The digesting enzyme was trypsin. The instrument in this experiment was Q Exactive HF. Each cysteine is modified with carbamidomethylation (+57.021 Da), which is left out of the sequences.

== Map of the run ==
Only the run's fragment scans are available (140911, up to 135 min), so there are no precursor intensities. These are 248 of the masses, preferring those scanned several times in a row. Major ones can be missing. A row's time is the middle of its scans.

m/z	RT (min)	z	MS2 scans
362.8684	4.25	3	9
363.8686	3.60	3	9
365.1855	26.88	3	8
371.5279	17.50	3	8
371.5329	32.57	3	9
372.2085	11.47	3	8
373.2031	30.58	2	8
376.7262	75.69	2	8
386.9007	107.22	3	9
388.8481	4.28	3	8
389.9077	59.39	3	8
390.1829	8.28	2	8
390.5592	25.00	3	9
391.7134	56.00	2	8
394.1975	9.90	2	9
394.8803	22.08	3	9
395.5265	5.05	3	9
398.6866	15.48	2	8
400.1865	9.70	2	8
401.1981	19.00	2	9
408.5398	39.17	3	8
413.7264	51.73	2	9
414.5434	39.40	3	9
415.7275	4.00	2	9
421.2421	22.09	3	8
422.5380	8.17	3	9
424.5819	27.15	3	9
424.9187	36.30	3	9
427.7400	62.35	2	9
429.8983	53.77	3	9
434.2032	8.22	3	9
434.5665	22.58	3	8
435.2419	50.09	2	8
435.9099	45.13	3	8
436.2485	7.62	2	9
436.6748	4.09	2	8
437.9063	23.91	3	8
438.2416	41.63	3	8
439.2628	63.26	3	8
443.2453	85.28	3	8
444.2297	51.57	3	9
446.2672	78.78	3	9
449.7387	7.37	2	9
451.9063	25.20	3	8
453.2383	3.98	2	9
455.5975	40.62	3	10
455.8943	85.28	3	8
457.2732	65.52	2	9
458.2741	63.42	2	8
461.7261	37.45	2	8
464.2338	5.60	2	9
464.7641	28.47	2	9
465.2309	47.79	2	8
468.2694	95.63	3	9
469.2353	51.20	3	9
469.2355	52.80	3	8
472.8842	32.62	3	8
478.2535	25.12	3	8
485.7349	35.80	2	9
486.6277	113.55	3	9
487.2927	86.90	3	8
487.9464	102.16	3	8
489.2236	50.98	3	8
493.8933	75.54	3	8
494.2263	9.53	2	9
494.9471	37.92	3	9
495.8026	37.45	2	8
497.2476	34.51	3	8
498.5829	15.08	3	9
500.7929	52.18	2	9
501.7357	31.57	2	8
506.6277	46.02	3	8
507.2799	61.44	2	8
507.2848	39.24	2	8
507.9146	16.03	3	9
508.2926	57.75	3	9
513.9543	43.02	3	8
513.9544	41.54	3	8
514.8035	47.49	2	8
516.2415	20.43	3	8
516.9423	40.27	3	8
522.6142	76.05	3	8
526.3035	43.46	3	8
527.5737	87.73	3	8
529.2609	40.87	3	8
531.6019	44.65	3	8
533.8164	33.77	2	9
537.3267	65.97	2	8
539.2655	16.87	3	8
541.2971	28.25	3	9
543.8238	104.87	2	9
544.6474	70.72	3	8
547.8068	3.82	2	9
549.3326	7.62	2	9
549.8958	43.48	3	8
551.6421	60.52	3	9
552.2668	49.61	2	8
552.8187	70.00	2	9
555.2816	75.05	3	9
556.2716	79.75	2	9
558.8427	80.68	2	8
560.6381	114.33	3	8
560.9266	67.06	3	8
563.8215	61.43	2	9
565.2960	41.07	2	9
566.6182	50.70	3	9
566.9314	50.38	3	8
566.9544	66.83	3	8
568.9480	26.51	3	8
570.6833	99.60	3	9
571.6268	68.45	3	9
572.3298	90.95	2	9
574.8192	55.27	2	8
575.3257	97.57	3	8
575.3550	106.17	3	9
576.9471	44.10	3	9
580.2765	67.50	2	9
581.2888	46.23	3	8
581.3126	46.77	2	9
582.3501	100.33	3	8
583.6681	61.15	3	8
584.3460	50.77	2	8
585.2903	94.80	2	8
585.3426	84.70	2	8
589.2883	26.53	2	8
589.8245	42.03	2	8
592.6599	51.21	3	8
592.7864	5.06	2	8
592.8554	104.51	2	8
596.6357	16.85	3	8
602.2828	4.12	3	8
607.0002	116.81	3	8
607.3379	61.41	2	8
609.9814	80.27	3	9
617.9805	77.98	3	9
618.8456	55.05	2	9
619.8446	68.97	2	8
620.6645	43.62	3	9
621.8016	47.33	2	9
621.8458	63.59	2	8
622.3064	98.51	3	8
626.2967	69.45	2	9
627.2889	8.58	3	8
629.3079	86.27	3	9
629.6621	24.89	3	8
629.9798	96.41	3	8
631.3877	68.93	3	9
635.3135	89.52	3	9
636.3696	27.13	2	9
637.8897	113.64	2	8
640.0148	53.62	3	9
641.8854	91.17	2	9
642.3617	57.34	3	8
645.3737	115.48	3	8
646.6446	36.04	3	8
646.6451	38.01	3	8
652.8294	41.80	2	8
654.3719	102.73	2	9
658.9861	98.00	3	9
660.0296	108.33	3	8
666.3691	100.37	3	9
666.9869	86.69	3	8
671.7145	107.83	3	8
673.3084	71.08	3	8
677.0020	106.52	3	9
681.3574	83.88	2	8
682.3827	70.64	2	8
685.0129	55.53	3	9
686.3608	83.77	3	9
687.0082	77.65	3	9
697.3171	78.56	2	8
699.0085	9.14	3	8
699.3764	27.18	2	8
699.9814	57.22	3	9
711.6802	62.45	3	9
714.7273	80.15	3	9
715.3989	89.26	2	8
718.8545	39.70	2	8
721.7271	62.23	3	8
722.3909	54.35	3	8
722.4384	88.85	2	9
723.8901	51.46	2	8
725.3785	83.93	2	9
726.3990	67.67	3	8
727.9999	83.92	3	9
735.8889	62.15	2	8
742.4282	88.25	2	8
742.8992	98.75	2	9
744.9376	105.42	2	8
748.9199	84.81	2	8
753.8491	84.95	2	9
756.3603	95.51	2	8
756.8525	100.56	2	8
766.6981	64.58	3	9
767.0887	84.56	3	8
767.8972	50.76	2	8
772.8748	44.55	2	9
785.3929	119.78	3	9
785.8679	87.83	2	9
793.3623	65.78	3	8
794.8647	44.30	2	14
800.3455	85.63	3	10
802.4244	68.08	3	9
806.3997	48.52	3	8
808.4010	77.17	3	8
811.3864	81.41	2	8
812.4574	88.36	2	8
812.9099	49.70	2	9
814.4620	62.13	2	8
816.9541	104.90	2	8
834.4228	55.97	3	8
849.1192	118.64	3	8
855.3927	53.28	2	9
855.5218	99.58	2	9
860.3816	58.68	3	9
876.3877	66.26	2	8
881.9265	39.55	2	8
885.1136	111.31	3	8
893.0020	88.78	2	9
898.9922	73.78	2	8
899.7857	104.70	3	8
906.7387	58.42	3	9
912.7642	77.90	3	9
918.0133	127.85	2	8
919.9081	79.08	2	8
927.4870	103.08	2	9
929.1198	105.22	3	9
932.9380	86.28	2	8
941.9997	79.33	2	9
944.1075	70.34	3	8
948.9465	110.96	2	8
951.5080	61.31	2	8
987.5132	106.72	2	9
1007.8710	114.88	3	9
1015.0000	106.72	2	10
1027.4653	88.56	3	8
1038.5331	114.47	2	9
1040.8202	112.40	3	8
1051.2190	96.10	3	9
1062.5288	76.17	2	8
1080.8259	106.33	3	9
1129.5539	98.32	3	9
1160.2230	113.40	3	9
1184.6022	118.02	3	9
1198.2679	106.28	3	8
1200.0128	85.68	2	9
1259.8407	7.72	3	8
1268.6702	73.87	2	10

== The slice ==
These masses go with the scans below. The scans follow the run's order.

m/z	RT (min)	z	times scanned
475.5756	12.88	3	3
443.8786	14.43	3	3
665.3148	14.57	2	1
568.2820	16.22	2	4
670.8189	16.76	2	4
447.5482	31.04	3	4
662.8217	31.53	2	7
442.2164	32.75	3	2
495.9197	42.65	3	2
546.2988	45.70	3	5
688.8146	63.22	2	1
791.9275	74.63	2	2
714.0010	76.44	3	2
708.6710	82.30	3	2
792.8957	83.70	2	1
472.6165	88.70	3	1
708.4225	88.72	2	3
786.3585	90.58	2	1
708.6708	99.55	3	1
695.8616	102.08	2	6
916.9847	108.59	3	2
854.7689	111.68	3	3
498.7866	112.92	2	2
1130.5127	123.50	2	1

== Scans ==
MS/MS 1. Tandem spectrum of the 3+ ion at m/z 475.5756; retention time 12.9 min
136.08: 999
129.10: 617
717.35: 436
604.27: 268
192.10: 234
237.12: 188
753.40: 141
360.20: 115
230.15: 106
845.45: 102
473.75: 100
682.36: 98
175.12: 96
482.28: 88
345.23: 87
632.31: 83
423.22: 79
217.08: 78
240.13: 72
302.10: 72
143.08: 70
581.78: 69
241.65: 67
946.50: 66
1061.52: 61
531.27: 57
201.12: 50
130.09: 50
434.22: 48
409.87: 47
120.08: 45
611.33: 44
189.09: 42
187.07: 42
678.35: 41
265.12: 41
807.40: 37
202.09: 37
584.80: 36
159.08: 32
Shortlist: {"EKGEDIAAEHGIR": "98%"}
Peaks accounted for: y1 = 175.12, a2 = 230.15, b2-H2O = 240.13, y4++ = 241.65, y3 = 345.23, y4 = 482.28, y5 = 611.33, y6 = 682.36, y7 = 753.40
Looks chimeric with: YTTDTKIEDNAR, 3+, precursor 476.23. Ions: b2 = 265.12, y3 = 360.20, y5 = 604.27, y6 = 717.35, y7 = 845.45, y8 = 946.50, y9 = 1061.52

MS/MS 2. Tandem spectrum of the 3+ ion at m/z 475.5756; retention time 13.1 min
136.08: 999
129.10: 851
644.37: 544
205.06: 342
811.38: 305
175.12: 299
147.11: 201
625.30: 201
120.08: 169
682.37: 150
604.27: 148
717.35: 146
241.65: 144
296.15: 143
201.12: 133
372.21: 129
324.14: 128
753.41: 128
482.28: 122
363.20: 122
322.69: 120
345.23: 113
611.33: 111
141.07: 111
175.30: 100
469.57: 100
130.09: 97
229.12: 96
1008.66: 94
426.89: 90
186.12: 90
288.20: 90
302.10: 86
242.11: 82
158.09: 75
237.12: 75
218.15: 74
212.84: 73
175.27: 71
Same precursor as scan 1 and at about the same time. Recurring here: that scan's y1, y3, y4, y4++, y5, y6 and y7.
Shortlist: {"EKGEDIAAEHGIR": "98%"}
Peaks accounted for: y1-NH3 = 158.09, y1 = 175.12, y4++ = 241.65, y2 = 288.20, y3 = 345.23, precursor-H2O+++ = 469.57, y4 = 482.28, y5 = 611.33, y6 = 682.37, y7 = 753.41

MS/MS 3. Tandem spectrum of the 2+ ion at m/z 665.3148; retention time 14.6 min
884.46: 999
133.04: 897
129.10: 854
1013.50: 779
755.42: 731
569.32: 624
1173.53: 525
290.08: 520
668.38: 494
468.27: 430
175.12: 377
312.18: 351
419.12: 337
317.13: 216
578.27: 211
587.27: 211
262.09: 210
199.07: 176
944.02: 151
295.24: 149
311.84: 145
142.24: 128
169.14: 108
Shortlist: {"GVCEESVTGVHR": "99%"}
Peaks accounted for: a2 = 129.10, Imm-C(cam) = 133.04, y1 = 175.12, int(CE-CO) = 262.09, int(CE) = 290.08, y2 = 312.18, b3 = 317.13, int(CEE) = 419.12, y4 = 468.27, y5 = 569.32, y10++ = 587.27, y6 = 668.38, y7 = 755.42, y8 = 884.46, y9 = 1013.50, y10 = 1173.53

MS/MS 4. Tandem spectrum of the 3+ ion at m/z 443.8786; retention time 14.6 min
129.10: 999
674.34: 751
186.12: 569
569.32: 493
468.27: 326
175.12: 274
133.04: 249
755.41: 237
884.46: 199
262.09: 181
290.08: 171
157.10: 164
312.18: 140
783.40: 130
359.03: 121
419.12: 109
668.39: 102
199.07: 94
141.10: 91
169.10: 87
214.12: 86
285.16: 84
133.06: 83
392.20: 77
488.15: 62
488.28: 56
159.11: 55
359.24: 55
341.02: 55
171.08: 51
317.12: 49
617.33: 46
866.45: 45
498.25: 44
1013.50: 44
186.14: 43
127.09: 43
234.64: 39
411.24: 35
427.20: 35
Same neutral mass as scan 3, in a different charge state and at about the same time. The peaks in common include scan 3's y1, y2, y4, y5, y6, y7, y8 and y9.
Shortlist: {"GVCEESVTGVHR": "99%"}
Peaks accounted for: a2 = 129.10, Imm-C(cam) = 133.04, b2 = 157.10, y1 = 175.12, y4++ = 234.64, int(CE-CO) = 262.09, y5++ = 285.16, int(CE) = 290.08, y2 = 312.18, b3 = 317.12, y3 = 411.24, int(CEE) = 419.12, y4 = 468.27, y5 = 569.32, y6 = 668.39, y7 = 755.41, y8-H2O = 866.45, y8 = 884.46, y9 = 1013.50

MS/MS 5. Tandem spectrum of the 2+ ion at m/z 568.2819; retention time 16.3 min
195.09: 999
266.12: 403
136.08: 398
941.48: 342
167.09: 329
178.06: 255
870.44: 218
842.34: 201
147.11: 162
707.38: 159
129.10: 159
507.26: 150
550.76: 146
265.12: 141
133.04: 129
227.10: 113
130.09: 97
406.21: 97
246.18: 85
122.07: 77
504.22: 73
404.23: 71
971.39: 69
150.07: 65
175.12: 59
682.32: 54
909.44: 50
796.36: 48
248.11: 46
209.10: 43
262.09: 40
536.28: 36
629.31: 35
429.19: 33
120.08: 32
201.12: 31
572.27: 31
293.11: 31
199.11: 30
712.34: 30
Shortlist: {"GHAYSITCVK": "99%"}
Peaks accounted for: y1-H2O = 129.10, y1-NH3 = 130.09, Imm-C(cam) = 133.04, Imm-Y = 136.08, y1 = 147.11, a2 = 167.09, b2 = 195.09, int(SI) = 201.12, int(HA) = 209.10, y2 = 246.18, b3-H2O = 248.11, int(TC) = 262.09, b3 = 266.12, y3 = 406.21, b4 = 429.19, y4 = 507.26, b6 = 629.31, y6 = 707.38, b7-H2O = 712.34, y7 = 870.44, y8 = 941.48

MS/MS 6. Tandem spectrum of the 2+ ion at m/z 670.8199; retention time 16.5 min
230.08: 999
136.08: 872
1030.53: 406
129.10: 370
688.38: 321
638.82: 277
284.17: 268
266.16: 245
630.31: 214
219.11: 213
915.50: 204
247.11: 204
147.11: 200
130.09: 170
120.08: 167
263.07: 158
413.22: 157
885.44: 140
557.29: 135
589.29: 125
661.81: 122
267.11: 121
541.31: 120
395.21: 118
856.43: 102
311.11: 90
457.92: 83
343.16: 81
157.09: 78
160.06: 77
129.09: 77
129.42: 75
Shortlist: {"YM[Oxidation]DNIFKEHK": "99%"}
Peaks accounted for: Imm-F = 120.08, y1-H2O = 129.10, y1-NH3 = 130.09, Imm-Y = 136.08, y1 = 147.11, b2-CH4SO = 247.11, int(M[Oxidation]D) = 263.07, y2-H2O = 266.16, int(EH) = 267.11, y2 = 284.17, b2 = 311.11, int(DNI) = 343.16, y3-H2O = 395.21, y3 = 413.22, y4 = 541.31, y9-CH4SO++ = 557.29, y9++ = 589.29, precursor-CH4SO++ = 638.82, precursor-H2O++ = 661.81, y5 = 688.38, y7 = 915.50, y8 = 1030.53

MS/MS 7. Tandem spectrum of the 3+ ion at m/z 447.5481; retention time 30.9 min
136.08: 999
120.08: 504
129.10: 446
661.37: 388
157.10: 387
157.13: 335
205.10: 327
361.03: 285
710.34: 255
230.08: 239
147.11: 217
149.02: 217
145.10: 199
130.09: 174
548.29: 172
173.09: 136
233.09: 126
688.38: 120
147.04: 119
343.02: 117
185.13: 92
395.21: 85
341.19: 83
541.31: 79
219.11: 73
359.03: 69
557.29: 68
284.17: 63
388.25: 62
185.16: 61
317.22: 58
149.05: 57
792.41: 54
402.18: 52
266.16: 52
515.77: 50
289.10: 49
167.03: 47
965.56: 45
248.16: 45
The same neutral mass as scan 6, at another charge, but 14 min later. Recurring here: scan 6's y1, y2, y4 and y5.
Shortlist: {"YM[Oxidation]DNIFKEHK": "99%"}
Peaks accounted for: Imm-F = 120.08, y1-H2O = 129.10, y1-NH3 = 130.09, Imm-Y = 136.08, y1 = 147.11, y2-H2O = 266.16, y2 = 284.17, y3-H2O = 395.21, y8++ = 515.77, y4 = 541.31, y5 = 688.38

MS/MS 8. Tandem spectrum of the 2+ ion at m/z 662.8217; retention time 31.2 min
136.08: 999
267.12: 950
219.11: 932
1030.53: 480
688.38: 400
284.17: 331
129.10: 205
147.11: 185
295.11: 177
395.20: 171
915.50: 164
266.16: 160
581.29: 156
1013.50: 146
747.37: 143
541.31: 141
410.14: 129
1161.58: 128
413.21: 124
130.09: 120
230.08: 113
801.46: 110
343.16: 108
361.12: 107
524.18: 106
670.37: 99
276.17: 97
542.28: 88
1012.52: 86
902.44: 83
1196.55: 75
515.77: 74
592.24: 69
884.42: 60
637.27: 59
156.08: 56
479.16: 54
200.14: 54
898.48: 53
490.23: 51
Compared with scan 7, this peptide measures about 15.99 Da lighter. The peaks in common include scan 7's y1, y2, y4, y5 and y8++.
Shortlist: {"YMDNIFKEHK": "99%"}
Peaks accounted for: y1-H2O = 129.10, y1-NH3 = 130.09, Imm-Y = 136.08, y1 = 147.11, int(DN) = 230.08, y2-H2O = 266.16, a2 = 267.12, int(FK) = 276.17, y2 = 284.17, b2 = 295.11, int(DNI) = 343.16, int(MDN) = 361.12, y3-H2O = 395.20, b3 = 410.14, y3 = 413.21, int(DNIF) = 490.23, y8++ = 515.77, b4 = 524.18, y4 = 541.31, y9++ = 581.29, b5 = 637.27, y5-H2O = 670.37, y5 = 688.38, y6 = 801.46, y7-NH3 = 898.48, y7 = 915.50, y8-H2O = 1012.52, y8-NH3 = 1013.50, y8 = 1030.53, y9 = 1161.58

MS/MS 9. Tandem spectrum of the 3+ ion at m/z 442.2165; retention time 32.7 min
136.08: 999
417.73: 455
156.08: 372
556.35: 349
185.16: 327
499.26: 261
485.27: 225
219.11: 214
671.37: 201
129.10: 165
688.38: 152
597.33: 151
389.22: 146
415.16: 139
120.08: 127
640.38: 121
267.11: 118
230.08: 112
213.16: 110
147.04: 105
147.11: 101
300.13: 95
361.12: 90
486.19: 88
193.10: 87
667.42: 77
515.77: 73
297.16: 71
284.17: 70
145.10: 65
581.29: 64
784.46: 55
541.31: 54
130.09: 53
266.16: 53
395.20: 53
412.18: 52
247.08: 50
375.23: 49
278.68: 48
Same neutral mass as scan 8, in a different charge state. Shared peaks include scan 8's y1, y2, y4, y5, y8++ and y9++.
Shortlist: {"YMDNIFKEHK": "99%"}
Peaks accounted for: Imm-F = 120.08, y1-H2O = 129.10, y1-NH3 = 130.09, Imm-Y = 136.08, y1 = 147.11, y2-H2O = 266.16, a2 = 267.11, y2 = 284.17, int(MDN) = 361.12, y3-H2O = 395.20, y8++ = 515.77, y4 = 541.31, y9++ = 581.29, y5 = 688.38

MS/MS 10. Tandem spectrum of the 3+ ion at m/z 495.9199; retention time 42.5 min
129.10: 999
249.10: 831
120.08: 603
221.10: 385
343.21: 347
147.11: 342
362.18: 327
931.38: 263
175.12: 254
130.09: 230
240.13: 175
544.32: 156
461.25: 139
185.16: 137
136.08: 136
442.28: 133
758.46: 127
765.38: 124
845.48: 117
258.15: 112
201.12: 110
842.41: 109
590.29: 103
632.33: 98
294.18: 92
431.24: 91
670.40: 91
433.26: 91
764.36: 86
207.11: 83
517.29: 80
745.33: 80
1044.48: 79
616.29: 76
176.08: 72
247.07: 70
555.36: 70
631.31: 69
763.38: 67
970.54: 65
Shortlist: {"WRGTDEADLVPAR": "99%"}
Peaks accounted for: y1 = 175.12, y3 = 343.21, y4 = 442.28, y5 = 555.36, b5 = 616.29, y6 = 670.40, b6 = 745.33, b9 = 1044.48

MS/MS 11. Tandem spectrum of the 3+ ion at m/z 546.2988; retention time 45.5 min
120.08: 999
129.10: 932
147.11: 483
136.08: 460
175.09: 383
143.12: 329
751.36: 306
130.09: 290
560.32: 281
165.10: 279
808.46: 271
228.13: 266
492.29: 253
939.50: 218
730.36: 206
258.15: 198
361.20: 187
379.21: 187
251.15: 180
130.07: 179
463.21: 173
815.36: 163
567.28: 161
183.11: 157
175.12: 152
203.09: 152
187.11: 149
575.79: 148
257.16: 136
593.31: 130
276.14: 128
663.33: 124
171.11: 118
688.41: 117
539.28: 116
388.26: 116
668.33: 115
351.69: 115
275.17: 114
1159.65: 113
Shortlist: {"LNVHEHVSFSVLQK": "99%"}
Peaks accounted for: Imm-F = 120.08, y1-H2O = 129.10, y1-NH3 = 130.09, y1 = 147.11, b2 = 228.13, y2-H2O = 257.16, y2-NH3 = 258.15, y2 = 275.17, y3 = 388.26, b10-NH3++ = 567.28, b10++ = 575.79, b5 = 593.31, b6 = 730.36, y7 = 808.46

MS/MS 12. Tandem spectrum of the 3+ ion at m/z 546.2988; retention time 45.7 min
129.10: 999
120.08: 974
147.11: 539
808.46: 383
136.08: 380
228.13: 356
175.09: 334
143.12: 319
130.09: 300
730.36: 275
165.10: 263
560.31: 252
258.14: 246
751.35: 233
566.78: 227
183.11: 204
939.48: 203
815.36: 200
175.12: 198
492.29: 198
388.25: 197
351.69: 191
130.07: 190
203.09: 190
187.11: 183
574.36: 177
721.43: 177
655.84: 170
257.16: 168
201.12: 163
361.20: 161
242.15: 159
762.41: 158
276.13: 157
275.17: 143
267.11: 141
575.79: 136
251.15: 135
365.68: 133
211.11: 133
Same precursor as scan 11 and at about the same time. Recurring here: scan 11's b2, b6, b10++, y1, y2, y3 and y7.
Shortlist: {"LNVHEHVSFSVLQK": "99%"}
Peaks accounted for: Imm-F = 120.08, y1-H2O = 129.10, y1-NH3 = 130.09, y1 = 147.11, int(VS) = 187.11, b2-NH3 = 211.11, b2 = 228.13, int(LQ) = 242.15, y2-H2O = 257.16, y2-NH3 = 258.14, int(HE) = 267.11, y2 = 275.17, b6++ = 365.68, y3 = 388.25, b10-H2O++ = 566.78, y5 = 574.36, b10++ = 575.79, y11++ = 655.84, y6 = 721.43, b6 = 730.36, y7 = 808.46

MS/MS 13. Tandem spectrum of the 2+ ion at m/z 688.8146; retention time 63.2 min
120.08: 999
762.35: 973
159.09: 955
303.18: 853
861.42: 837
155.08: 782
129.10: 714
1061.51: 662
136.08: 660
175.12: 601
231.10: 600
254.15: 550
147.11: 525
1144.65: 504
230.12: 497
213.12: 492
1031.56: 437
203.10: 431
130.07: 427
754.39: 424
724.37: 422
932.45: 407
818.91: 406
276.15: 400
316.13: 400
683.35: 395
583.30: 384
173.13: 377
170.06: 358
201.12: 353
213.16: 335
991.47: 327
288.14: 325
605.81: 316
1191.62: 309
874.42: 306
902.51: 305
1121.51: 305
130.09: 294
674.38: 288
Shortlist: {"WEEAVSWADQR": "99%"}
Peaks accounted for: Imm-W = 159.09, y1 = 175.12, a2 = 288.14, y2 = 303.18, b2 = 316.13, y6 = 762.35, y7 = 861.42, y8 = 932.45, y9 = 1061.51

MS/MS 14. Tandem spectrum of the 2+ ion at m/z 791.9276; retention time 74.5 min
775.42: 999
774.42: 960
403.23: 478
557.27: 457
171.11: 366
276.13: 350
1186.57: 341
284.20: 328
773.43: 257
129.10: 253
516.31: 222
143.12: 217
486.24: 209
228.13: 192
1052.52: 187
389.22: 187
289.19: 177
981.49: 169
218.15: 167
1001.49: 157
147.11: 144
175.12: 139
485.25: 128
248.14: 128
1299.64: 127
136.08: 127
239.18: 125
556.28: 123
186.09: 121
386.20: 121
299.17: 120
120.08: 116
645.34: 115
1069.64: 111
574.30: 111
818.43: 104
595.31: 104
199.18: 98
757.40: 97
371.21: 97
Shortlist: {"VAIIGQSTFAGEVYK": "90%"}
Peaks accounted for: Imm-F = 120.08, y1-H2O = 129.10, Imm-Y = 136.08, a2 = 143.12, y1 = 147.11, b2 = 171.11, int(FAG) = 276.13, b3 = 284.20, int(IGQ) = 299.17, int(IGQS) = 386.20, y5 = 595.31, y9 = 1001.49, y11 = 1186.57

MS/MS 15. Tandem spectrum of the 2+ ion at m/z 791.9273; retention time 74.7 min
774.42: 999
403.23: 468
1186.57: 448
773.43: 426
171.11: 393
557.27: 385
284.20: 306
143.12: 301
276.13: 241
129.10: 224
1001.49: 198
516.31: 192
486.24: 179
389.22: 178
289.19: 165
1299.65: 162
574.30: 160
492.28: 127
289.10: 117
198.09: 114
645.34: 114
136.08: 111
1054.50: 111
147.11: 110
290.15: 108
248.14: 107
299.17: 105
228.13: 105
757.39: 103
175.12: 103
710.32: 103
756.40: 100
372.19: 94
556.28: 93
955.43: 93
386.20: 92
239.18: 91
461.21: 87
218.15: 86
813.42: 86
The same precursor as scan 14 and at about the same time. Recurring here: scan 14's b2, b3, y1, y9 and y11.
Shortlist: {"VAIIGQSTFAGEVYK": "90%"}
Peaks accounted for: y1-H2O = 129.10, Imm-Y = 136.08, a2 = 143.12, y1 = 147.11, b2 = 171.11, int(FAG) = 276.13, b3 = 284.20, int(IGQ) = 299.17, int(IGQS) = 386.20, y7 = 813.42, y9 = 1001.49, y11 = 1186.57, y12 = 1299.65

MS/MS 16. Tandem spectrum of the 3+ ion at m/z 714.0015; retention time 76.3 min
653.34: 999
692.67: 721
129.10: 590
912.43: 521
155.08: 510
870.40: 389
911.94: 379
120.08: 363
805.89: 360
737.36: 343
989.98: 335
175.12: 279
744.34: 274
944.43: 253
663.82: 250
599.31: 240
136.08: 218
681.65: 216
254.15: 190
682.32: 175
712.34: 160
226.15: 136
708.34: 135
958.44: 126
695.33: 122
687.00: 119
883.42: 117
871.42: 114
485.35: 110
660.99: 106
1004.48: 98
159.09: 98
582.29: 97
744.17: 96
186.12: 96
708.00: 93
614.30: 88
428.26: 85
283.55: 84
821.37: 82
Shortlist: {"PGVM[Oxidation]EHFETATRDPSFFR": "98%"}
Peaks accounted for: Imm-F = 120.08, b2 = 155.08, y1 = 175.12, a3 = 226.15, b3 = 254.15, y10++ = 599.31, y5 = 653.34, y11++ = 663.82, y17+++ = 681.65, precursor-CH4SO+++ = 692.67, precursor-H2O+++ = 708.00, precursor-NH3+++ = 708.34, y12++ = 737.36, b13++ = 744.34, y13++ = 805.89, y14++ = 870.40

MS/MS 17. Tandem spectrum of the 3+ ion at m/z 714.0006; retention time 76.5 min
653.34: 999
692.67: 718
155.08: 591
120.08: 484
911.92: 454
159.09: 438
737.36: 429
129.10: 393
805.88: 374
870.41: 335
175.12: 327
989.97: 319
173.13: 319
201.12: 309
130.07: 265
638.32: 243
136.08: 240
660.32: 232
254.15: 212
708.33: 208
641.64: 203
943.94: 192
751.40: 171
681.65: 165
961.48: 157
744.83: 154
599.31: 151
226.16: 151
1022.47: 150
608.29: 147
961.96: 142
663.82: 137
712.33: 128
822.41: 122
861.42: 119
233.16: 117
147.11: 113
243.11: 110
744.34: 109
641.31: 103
Same precursor as scan 16 and at about the same time. Recurring here: that scan's y1, y5, y10++, y11++, y12++, y13++, y14++ and y17+++.
Shortlist: {"PGVM[Oxidation]EHFETATRDPSFFR": "99%"}
Peaks accounted for: Imm-F = 120.08, b2 = 155.08, y1 = 175.12, a3 = 226.16, b3 = 254.15, y10++ = 599.31, y5 = 653.34, y11++ = 663.82, y17+++ = 681.65, precursor-CH4SO+++ = 692.67, precursor-NH3+++ = 708.33, y12++ = 737.36, b13++ = 744.34, y13++ = 805.88, y14-H2O++ = 861.42, y14++ = 870.41, y15++ = 943.94

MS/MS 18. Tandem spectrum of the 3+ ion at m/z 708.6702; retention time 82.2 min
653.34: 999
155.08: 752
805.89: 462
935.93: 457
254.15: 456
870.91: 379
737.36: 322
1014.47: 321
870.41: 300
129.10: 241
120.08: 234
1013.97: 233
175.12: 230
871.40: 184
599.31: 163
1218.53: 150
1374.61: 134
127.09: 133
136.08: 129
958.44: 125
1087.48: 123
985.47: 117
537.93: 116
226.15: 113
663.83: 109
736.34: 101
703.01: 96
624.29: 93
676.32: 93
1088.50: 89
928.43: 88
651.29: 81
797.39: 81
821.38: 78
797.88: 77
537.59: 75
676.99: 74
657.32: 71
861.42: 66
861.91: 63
Compared with scan 17, the neutral mass is about 15.99 Da lighter. The peaks in common include scan 17's b3, y1, y5, y10++, y11++, y12++, y13++ and y14++. Shifted by that mass, divided by the ion's charge: that scan's b13++ to 736.34, y15++ to 935.93, y17+++ to 676.32.
Shortlist: {"PGVMEHFETATRDPSFFR": "99%"}
Peaks accounted for: Imm-F = 120.08, a2 = 127.09, b2 = 155.08, y1 = 175.12, a3 = 226.15, b3 = 254.15, y10++ = 599.31, y15+++ = 624.29, b6 = 651.29, y5 = 653.34, y16+++ = 657.32, y11++ = 663.83, y17+++ = 676.32, b13++ = 736.34, y12++ = 737.36, y13++ = 805.89, y14-NH3++ = 861.91, y14++ = 870.41, y14++ M+1 = 870.91, y15++ = 935.93, y16++ = 985.47, y17++ = 1013.97, y17++ M+1 = 1014.47

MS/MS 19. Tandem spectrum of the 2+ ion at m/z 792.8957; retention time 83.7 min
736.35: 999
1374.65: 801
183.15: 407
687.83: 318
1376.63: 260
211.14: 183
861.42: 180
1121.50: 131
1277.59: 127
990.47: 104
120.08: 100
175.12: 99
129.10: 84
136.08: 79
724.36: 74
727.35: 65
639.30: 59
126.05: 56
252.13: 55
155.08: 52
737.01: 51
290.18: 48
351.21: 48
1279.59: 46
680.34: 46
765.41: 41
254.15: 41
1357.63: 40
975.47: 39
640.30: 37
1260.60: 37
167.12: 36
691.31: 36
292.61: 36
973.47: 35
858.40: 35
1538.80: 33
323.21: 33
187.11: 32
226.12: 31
Shortlist: {"LPPGVMEHFETATR": "99%"}
Peaks accounted for: Imm-F = 120.08, int(PG) = 155.08, y1 = 175.12, a2 = 183.15, b2 = 211.14, int(PPG) = 252.13, int(PGV) = 254.15, b3-H2O = 290.18, y11++ = 639.30, y12++ = 687.83, b7 = 724.36, y13-H2O++ = 727.35, y13++ = 736.35, b8 = 861.42, y8 = 990.47, y9 = 1121.50, y11 = 1277.59, y12-NH3 = 1357.63, y12 = 1374.65

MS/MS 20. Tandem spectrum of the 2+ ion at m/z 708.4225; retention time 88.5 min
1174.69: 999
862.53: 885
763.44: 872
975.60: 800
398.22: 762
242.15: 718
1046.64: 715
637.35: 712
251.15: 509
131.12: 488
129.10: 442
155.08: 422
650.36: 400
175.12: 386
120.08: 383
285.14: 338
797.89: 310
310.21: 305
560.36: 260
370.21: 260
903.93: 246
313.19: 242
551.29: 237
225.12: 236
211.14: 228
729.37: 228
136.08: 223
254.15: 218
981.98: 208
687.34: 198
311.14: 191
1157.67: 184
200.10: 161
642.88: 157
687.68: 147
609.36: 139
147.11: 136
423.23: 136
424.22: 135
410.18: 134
Shortlist: {"LQQALVLVQFTR": "99%"}
Peaks accounted for: Imm-F = 120.08, y1 = 175.12, int(QA) = 200.10, b2-NH3 = 225.12, b2 = 242.15, int(QAL) = 313.19, b3 = 370.21, y3 = 423.23, b4-NH3 = 424.22, y4 = 551.29, y11-H2O++ = 642.88, y5 = 650.36, y6 = 763.44, y8 = 975.60, y9 = 1046.64, y10-NH3 = 1157.67, y10 = 1174.69

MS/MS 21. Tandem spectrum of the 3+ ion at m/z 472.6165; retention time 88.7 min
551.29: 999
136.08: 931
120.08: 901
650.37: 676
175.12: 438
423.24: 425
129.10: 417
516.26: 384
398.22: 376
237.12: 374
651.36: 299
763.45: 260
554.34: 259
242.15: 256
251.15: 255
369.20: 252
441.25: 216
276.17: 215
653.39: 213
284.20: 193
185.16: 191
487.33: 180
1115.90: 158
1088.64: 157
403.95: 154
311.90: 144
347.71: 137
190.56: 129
Same neutral mass as scan 20, at another charge and at about the same time. The peaks in common include that scan's b2, y1, y3, y4, y5 and y6.
Shortlist: {"LQQALVLVQFTR": "99%"}
Peaks accounted for: Imm-F = 120.08, y1 = 175.12, b2 = 242.15, y2 = 276.17, int(ALV) = 284.20, y3 = 423.24, b4 = 441.25, y4 = 551.29, b5 = 554.34, y5 = 650.37, y6 = 763.45

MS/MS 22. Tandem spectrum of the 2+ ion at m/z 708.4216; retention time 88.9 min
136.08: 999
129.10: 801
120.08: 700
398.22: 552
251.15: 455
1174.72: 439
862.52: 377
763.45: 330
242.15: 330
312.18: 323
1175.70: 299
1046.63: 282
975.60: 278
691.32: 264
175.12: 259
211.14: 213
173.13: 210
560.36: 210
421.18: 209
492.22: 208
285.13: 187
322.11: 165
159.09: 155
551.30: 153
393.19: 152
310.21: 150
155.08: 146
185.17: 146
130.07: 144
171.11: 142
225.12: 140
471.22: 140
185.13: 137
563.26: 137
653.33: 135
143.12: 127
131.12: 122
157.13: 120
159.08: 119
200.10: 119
The same neutral mass as scan 21, at another charge and at about the same time. Shared peaks include that scan's b2, y1, y4 and y6.
Shortlist: {"LQQALVLVQFTR": "99%"}
Peaks accounted for: Imm-F = 120.08, y1 = 175.12, b2-NH3 = 225.12, b2 = 242.15, y4 = 551.30, y6 = 763.45, y7 = 862.52, y8 = 975.60, y9 = 1046.63, y10 = 1174.72

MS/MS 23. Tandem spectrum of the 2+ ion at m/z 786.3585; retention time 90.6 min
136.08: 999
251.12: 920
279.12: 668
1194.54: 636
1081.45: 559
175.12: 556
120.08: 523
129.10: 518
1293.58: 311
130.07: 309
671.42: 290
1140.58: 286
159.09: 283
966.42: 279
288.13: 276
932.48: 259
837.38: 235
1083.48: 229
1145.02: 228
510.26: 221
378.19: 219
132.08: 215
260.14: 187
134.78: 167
Shortlist: {"MFVLDESDEMLSR": "99%"}
Peaks accounted for: Imm-F = 120.08, y1 = 175.12, a2 = 251.12, b2 = 279.12, b3 = 378.19, y7 = 837.38, y8 = 966.42, y9 = 1081.45, y10 = 1194.54, y11 = 1293.58

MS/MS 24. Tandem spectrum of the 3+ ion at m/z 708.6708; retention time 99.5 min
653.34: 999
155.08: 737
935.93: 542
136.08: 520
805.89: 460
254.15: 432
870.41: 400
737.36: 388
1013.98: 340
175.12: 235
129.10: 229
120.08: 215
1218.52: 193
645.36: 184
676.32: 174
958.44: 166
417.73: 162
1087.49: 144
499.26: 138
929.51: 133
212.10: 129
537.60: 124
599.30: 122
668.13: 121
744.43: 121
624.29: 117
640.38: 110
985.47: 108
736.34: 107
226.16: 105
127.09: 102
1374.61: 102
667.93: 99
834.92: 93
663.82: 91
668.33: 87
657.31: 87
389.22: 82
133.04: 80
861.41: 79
The same precursor as scan 18, but 17 min later. Shared peaks include that scan's y13++, y14++, y15++, y15+++, y16++, y16+++, y17++ and y17+++.
Shortlist: {"PGVMEHFETATRDPSFFR": "99%"}
Peaks accounted for: Imm-F = 120.08, a2 = 127.09, b2 = 155.08, y1 = 175.12, a3 = 226.16, b3 = 254.15, y10++ = 599.30, y15+++ = 624.29, y5 = 653.34, y16+++ = 657.31, y11++ = 663.82, y17+++ = 676.32, b13++ = 736.34, y12++ = 737.36, y13++ = 805.89, y14-H2O++ = 861.41, y14++ = 870.41, y15++ = 935.93, y16++ = 985.47, y17++ = 1013.98

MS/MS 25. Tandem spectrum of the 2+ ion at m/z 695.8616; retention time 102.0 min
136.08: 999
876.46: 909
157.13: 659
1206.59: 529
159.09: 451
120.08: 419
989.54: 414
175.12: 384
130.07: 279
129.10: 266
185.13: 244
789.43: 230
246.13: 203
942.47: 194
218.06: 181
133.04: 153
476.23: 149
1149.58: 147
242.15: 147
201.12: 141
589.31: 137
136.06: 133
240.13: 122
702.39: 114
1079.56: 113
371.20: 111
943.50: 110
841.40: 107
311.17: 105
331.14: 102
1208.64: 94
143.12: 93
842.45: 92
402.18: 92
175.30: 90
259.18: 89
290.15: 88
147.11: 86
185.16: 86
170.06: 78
Shortlist: {"ALGCLSSLIWDR": "99%"}
Peaks accounted for: Imm-C(cam) = 133.04, a2 = 157.13, Imm-W = 159.09, y1 = 175.12, b2 = 185.13, int(LS) = 201.12, int(GC) = 218.06, b3 = 242.15, y2 = 290.15, int(LGC) = 331.14, b4 = 402.18, y3 = 476.23, y4 = 589.31, y5 = 702.39, y6 = 789.43, y7 = 876.46, y8 = 989.54, y9 = 1149.58, y10 = 1206.59

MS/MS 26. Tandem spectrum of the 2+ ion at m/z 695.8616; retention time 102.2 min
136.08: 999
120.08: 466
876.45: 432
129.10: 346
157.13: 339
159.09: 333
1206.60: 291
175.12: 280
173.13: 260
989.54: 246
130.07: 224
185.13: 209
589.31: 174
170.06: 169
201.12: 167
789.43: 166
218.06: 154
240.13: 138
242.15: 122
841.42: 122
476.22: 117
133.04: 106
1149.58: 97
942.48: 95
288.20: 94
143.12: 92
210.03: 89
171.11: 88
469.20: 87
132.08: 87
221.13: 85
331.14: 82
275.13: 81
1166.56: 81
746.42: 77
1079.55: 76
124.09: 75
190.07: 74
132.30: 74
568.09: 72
Same precursor as scan 25 and at about the same time. Recurring here: that scan's y1, y3, y4, y6, y7, y8, y9 and y10.
Shortlist: {"ALGCLSSLIWDR": "99%"}
Peaks accounted for: Imm-C(cam) = 133.04, a2 = 157.13, Imm-W = 159.09, y1 = 175.12, b2 = 185.13, b3 = 242.15, int(LGC) = 331.14, y3 = 476.22, y4 = 589.31, y6 = 789.43, y7 = 876.45, y8 = 989.54, y9 = 1149.58, y10 = 1206.60

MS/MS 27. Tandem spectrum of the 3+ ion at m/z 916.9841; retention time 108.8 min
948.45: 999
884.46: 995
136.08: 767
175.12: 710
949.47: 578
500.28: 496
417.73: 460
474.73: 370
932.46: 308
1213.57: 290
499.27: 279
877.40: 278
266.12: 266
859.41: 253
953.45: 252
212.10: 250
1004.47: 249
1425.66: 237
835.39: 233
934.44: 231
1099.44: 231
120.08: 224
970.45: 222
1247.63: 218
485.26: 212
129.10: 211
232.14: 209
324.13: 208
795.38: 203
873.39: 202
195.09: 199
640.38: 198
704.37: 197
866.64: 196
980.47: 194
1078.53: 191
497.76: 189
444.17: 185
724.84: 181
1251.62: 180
Shortlist: no reliable match

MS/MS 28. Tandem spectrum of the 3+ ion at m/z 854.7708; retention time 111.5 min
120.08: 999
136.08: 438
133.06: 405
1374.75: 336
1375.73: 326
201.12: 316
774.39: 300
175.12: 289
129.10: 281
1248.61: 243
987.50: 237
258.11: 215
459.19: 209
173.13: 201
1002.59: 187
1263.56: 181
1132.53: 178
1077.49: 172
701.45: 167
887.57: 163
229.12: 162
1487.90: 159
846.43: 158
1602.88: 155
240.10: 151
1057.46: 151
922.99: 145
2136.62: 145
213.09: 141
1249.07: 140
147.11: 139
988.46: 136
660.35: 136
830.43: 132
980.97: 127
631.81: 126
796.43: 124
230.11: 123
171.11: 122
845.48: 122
Shortlist: {"QEAFLENQDLGDSLDSVEALIKK": "90%"}
Peaks accounted for: Imm-F = 120.08, y1-H2O = 129.10, y1 = 147.11, a2 = 230.11, b2-H2O = 240.10, b2 = 258.11, b4-NH3 = 459.19, y6 = 701.45, y17++ = 922.99, y18++ = 987.50, y9 = 1002.59, b9-H2O = 1057.46, y13 = 1374.75, y15 = 1602.88

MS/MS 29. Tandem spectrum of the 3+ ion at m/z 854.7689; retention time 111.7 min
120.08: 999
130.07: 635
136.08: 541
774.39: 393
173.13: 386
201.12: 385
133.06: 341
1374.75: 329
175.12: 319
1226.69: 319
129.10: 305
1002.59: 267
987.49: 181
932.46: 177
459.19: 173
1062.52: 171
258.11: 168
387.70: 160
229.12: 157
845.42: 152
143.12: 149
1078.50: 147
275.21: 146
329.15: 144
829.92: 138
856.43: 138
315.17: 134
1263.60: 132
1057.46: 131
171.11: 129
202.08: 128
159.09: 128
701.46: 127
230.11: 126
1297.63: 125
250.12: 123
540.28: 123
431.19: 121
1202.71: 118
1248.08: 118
The same precursor as scan 28 and at about the same time. Recurring here: scan 28's b2, y6, y9 and y13.
Shortlist: {"QEAFLENQDLGDSLDSVEALIKK": "90%"}
Peaks accounted for: Imm-F = 120.08, y1-H2O = 129.10, a2 = 230.11, b2 = 258.11, y2 = 275.21, b3 = 329.15, b4-NH3 = 459.19, y6 = 701.46, y9 = 1002.59, b9-H2O = 1057.46, y11 = 1202.71, y13 = 1374.75

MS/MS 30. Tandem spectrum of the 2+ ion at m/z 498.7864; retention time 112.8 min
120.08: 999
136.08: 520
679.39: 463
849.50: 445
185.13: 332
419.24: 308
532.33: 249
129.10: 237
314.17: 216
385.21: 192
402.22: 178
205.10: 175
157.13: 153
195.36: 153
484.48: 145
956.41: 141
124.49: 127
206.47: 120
Shortlist: {"FGLFLPRF": "99%"}
Peaks accounted for: Imm-F = 120.08, b2 = 205.10, y3-NH3 = 402.22, y3 = 419.24, y4 = 532.33, y5 = 679.39, y7 = 849.50

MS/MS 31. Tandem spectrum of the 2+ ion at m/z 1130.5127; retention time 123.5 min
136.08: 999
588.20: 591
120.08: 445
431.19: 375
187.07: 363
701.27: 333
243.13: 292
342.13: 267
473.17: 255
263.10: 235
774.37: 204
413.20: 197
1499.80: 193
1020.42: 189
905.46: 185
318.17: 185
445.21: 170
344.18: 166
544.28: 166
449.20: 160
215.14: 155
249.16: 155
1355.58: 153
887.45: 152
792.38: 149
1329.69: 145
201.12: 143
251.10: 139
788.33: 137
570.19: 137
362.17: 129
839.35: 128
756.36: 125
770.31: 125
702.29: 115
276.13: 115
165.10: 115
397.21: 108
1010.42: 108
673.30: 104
Shortlist: {"FDVSITELPDEMDLSSYIEG": "90%"}
Peaks accounted for: Imm-F = 120.08, Imm-Y = 136.08, y2-H2O = 187.07, int(SI) = 201.12, int(IT) = 215.14, int(EL) = 243.13, int(SY) = 251.10, b2 = 263.10, y3 = 318.17, int(PDE) = 342.13, int(ITE) = 344.18, b3 = 362.17, b4-H2O = 431.19, b4 = 449.20, int(PDEM) = 473.17, b5-H2O = 544.28, int(PDEMD) = 588.20, b7-H2O = 774.37, b7 = 792.38, b8-H2O = 887.45, b8 = 905.46, y12 = 1355.58

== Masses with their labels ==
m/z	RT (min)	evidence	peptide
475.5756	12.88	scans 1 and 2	EKGEDIAAEHGIR
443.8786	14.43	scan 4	GVCEESVTGVHR
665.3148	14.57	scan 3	GVCEESVTGVHR
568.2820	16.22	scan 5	GHAYSITCVK
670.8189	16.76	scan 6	YM[Oxidation]DNIFKEHK
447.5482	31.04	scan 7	YM[Oxidation]DNIFKEHK
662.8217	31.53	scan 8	YMDNIFKEHK
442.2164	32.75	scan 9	YMDNIFKEHK
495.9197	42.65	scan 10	WRGTDEADLVPAR
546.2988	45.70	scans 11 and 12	LNVHEHVSFSVLQK
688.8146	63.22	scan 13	WEEAVSWADQR
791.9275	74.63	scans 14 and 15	VAIIGQSTFAGEVYK
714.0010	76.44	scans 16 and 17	PGVM[Oxidation]EHFETATRDPSFFR
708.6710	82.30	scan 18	PGVMEHFETATRDPSFFR
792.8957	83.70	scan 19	LPPGVMEHFETATR
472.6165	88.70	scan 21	LQQALVLVQFTR
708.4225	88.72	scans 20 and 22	LQQALVLVQFTR
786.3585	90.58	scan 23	MFVLDESDEMLSR
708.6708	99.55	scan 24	PGVMEHFETATRDPSFFR
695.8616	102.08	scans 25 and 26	ALGCLSSLIWDR
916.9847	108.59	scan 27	unassigned
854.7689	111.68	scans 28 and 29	QEAFLENQDLGDSLDSVEALIKK
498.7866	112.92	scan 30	FGLFLPRF
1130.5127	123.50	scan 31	FDVSITELPDEMDLSSYIEG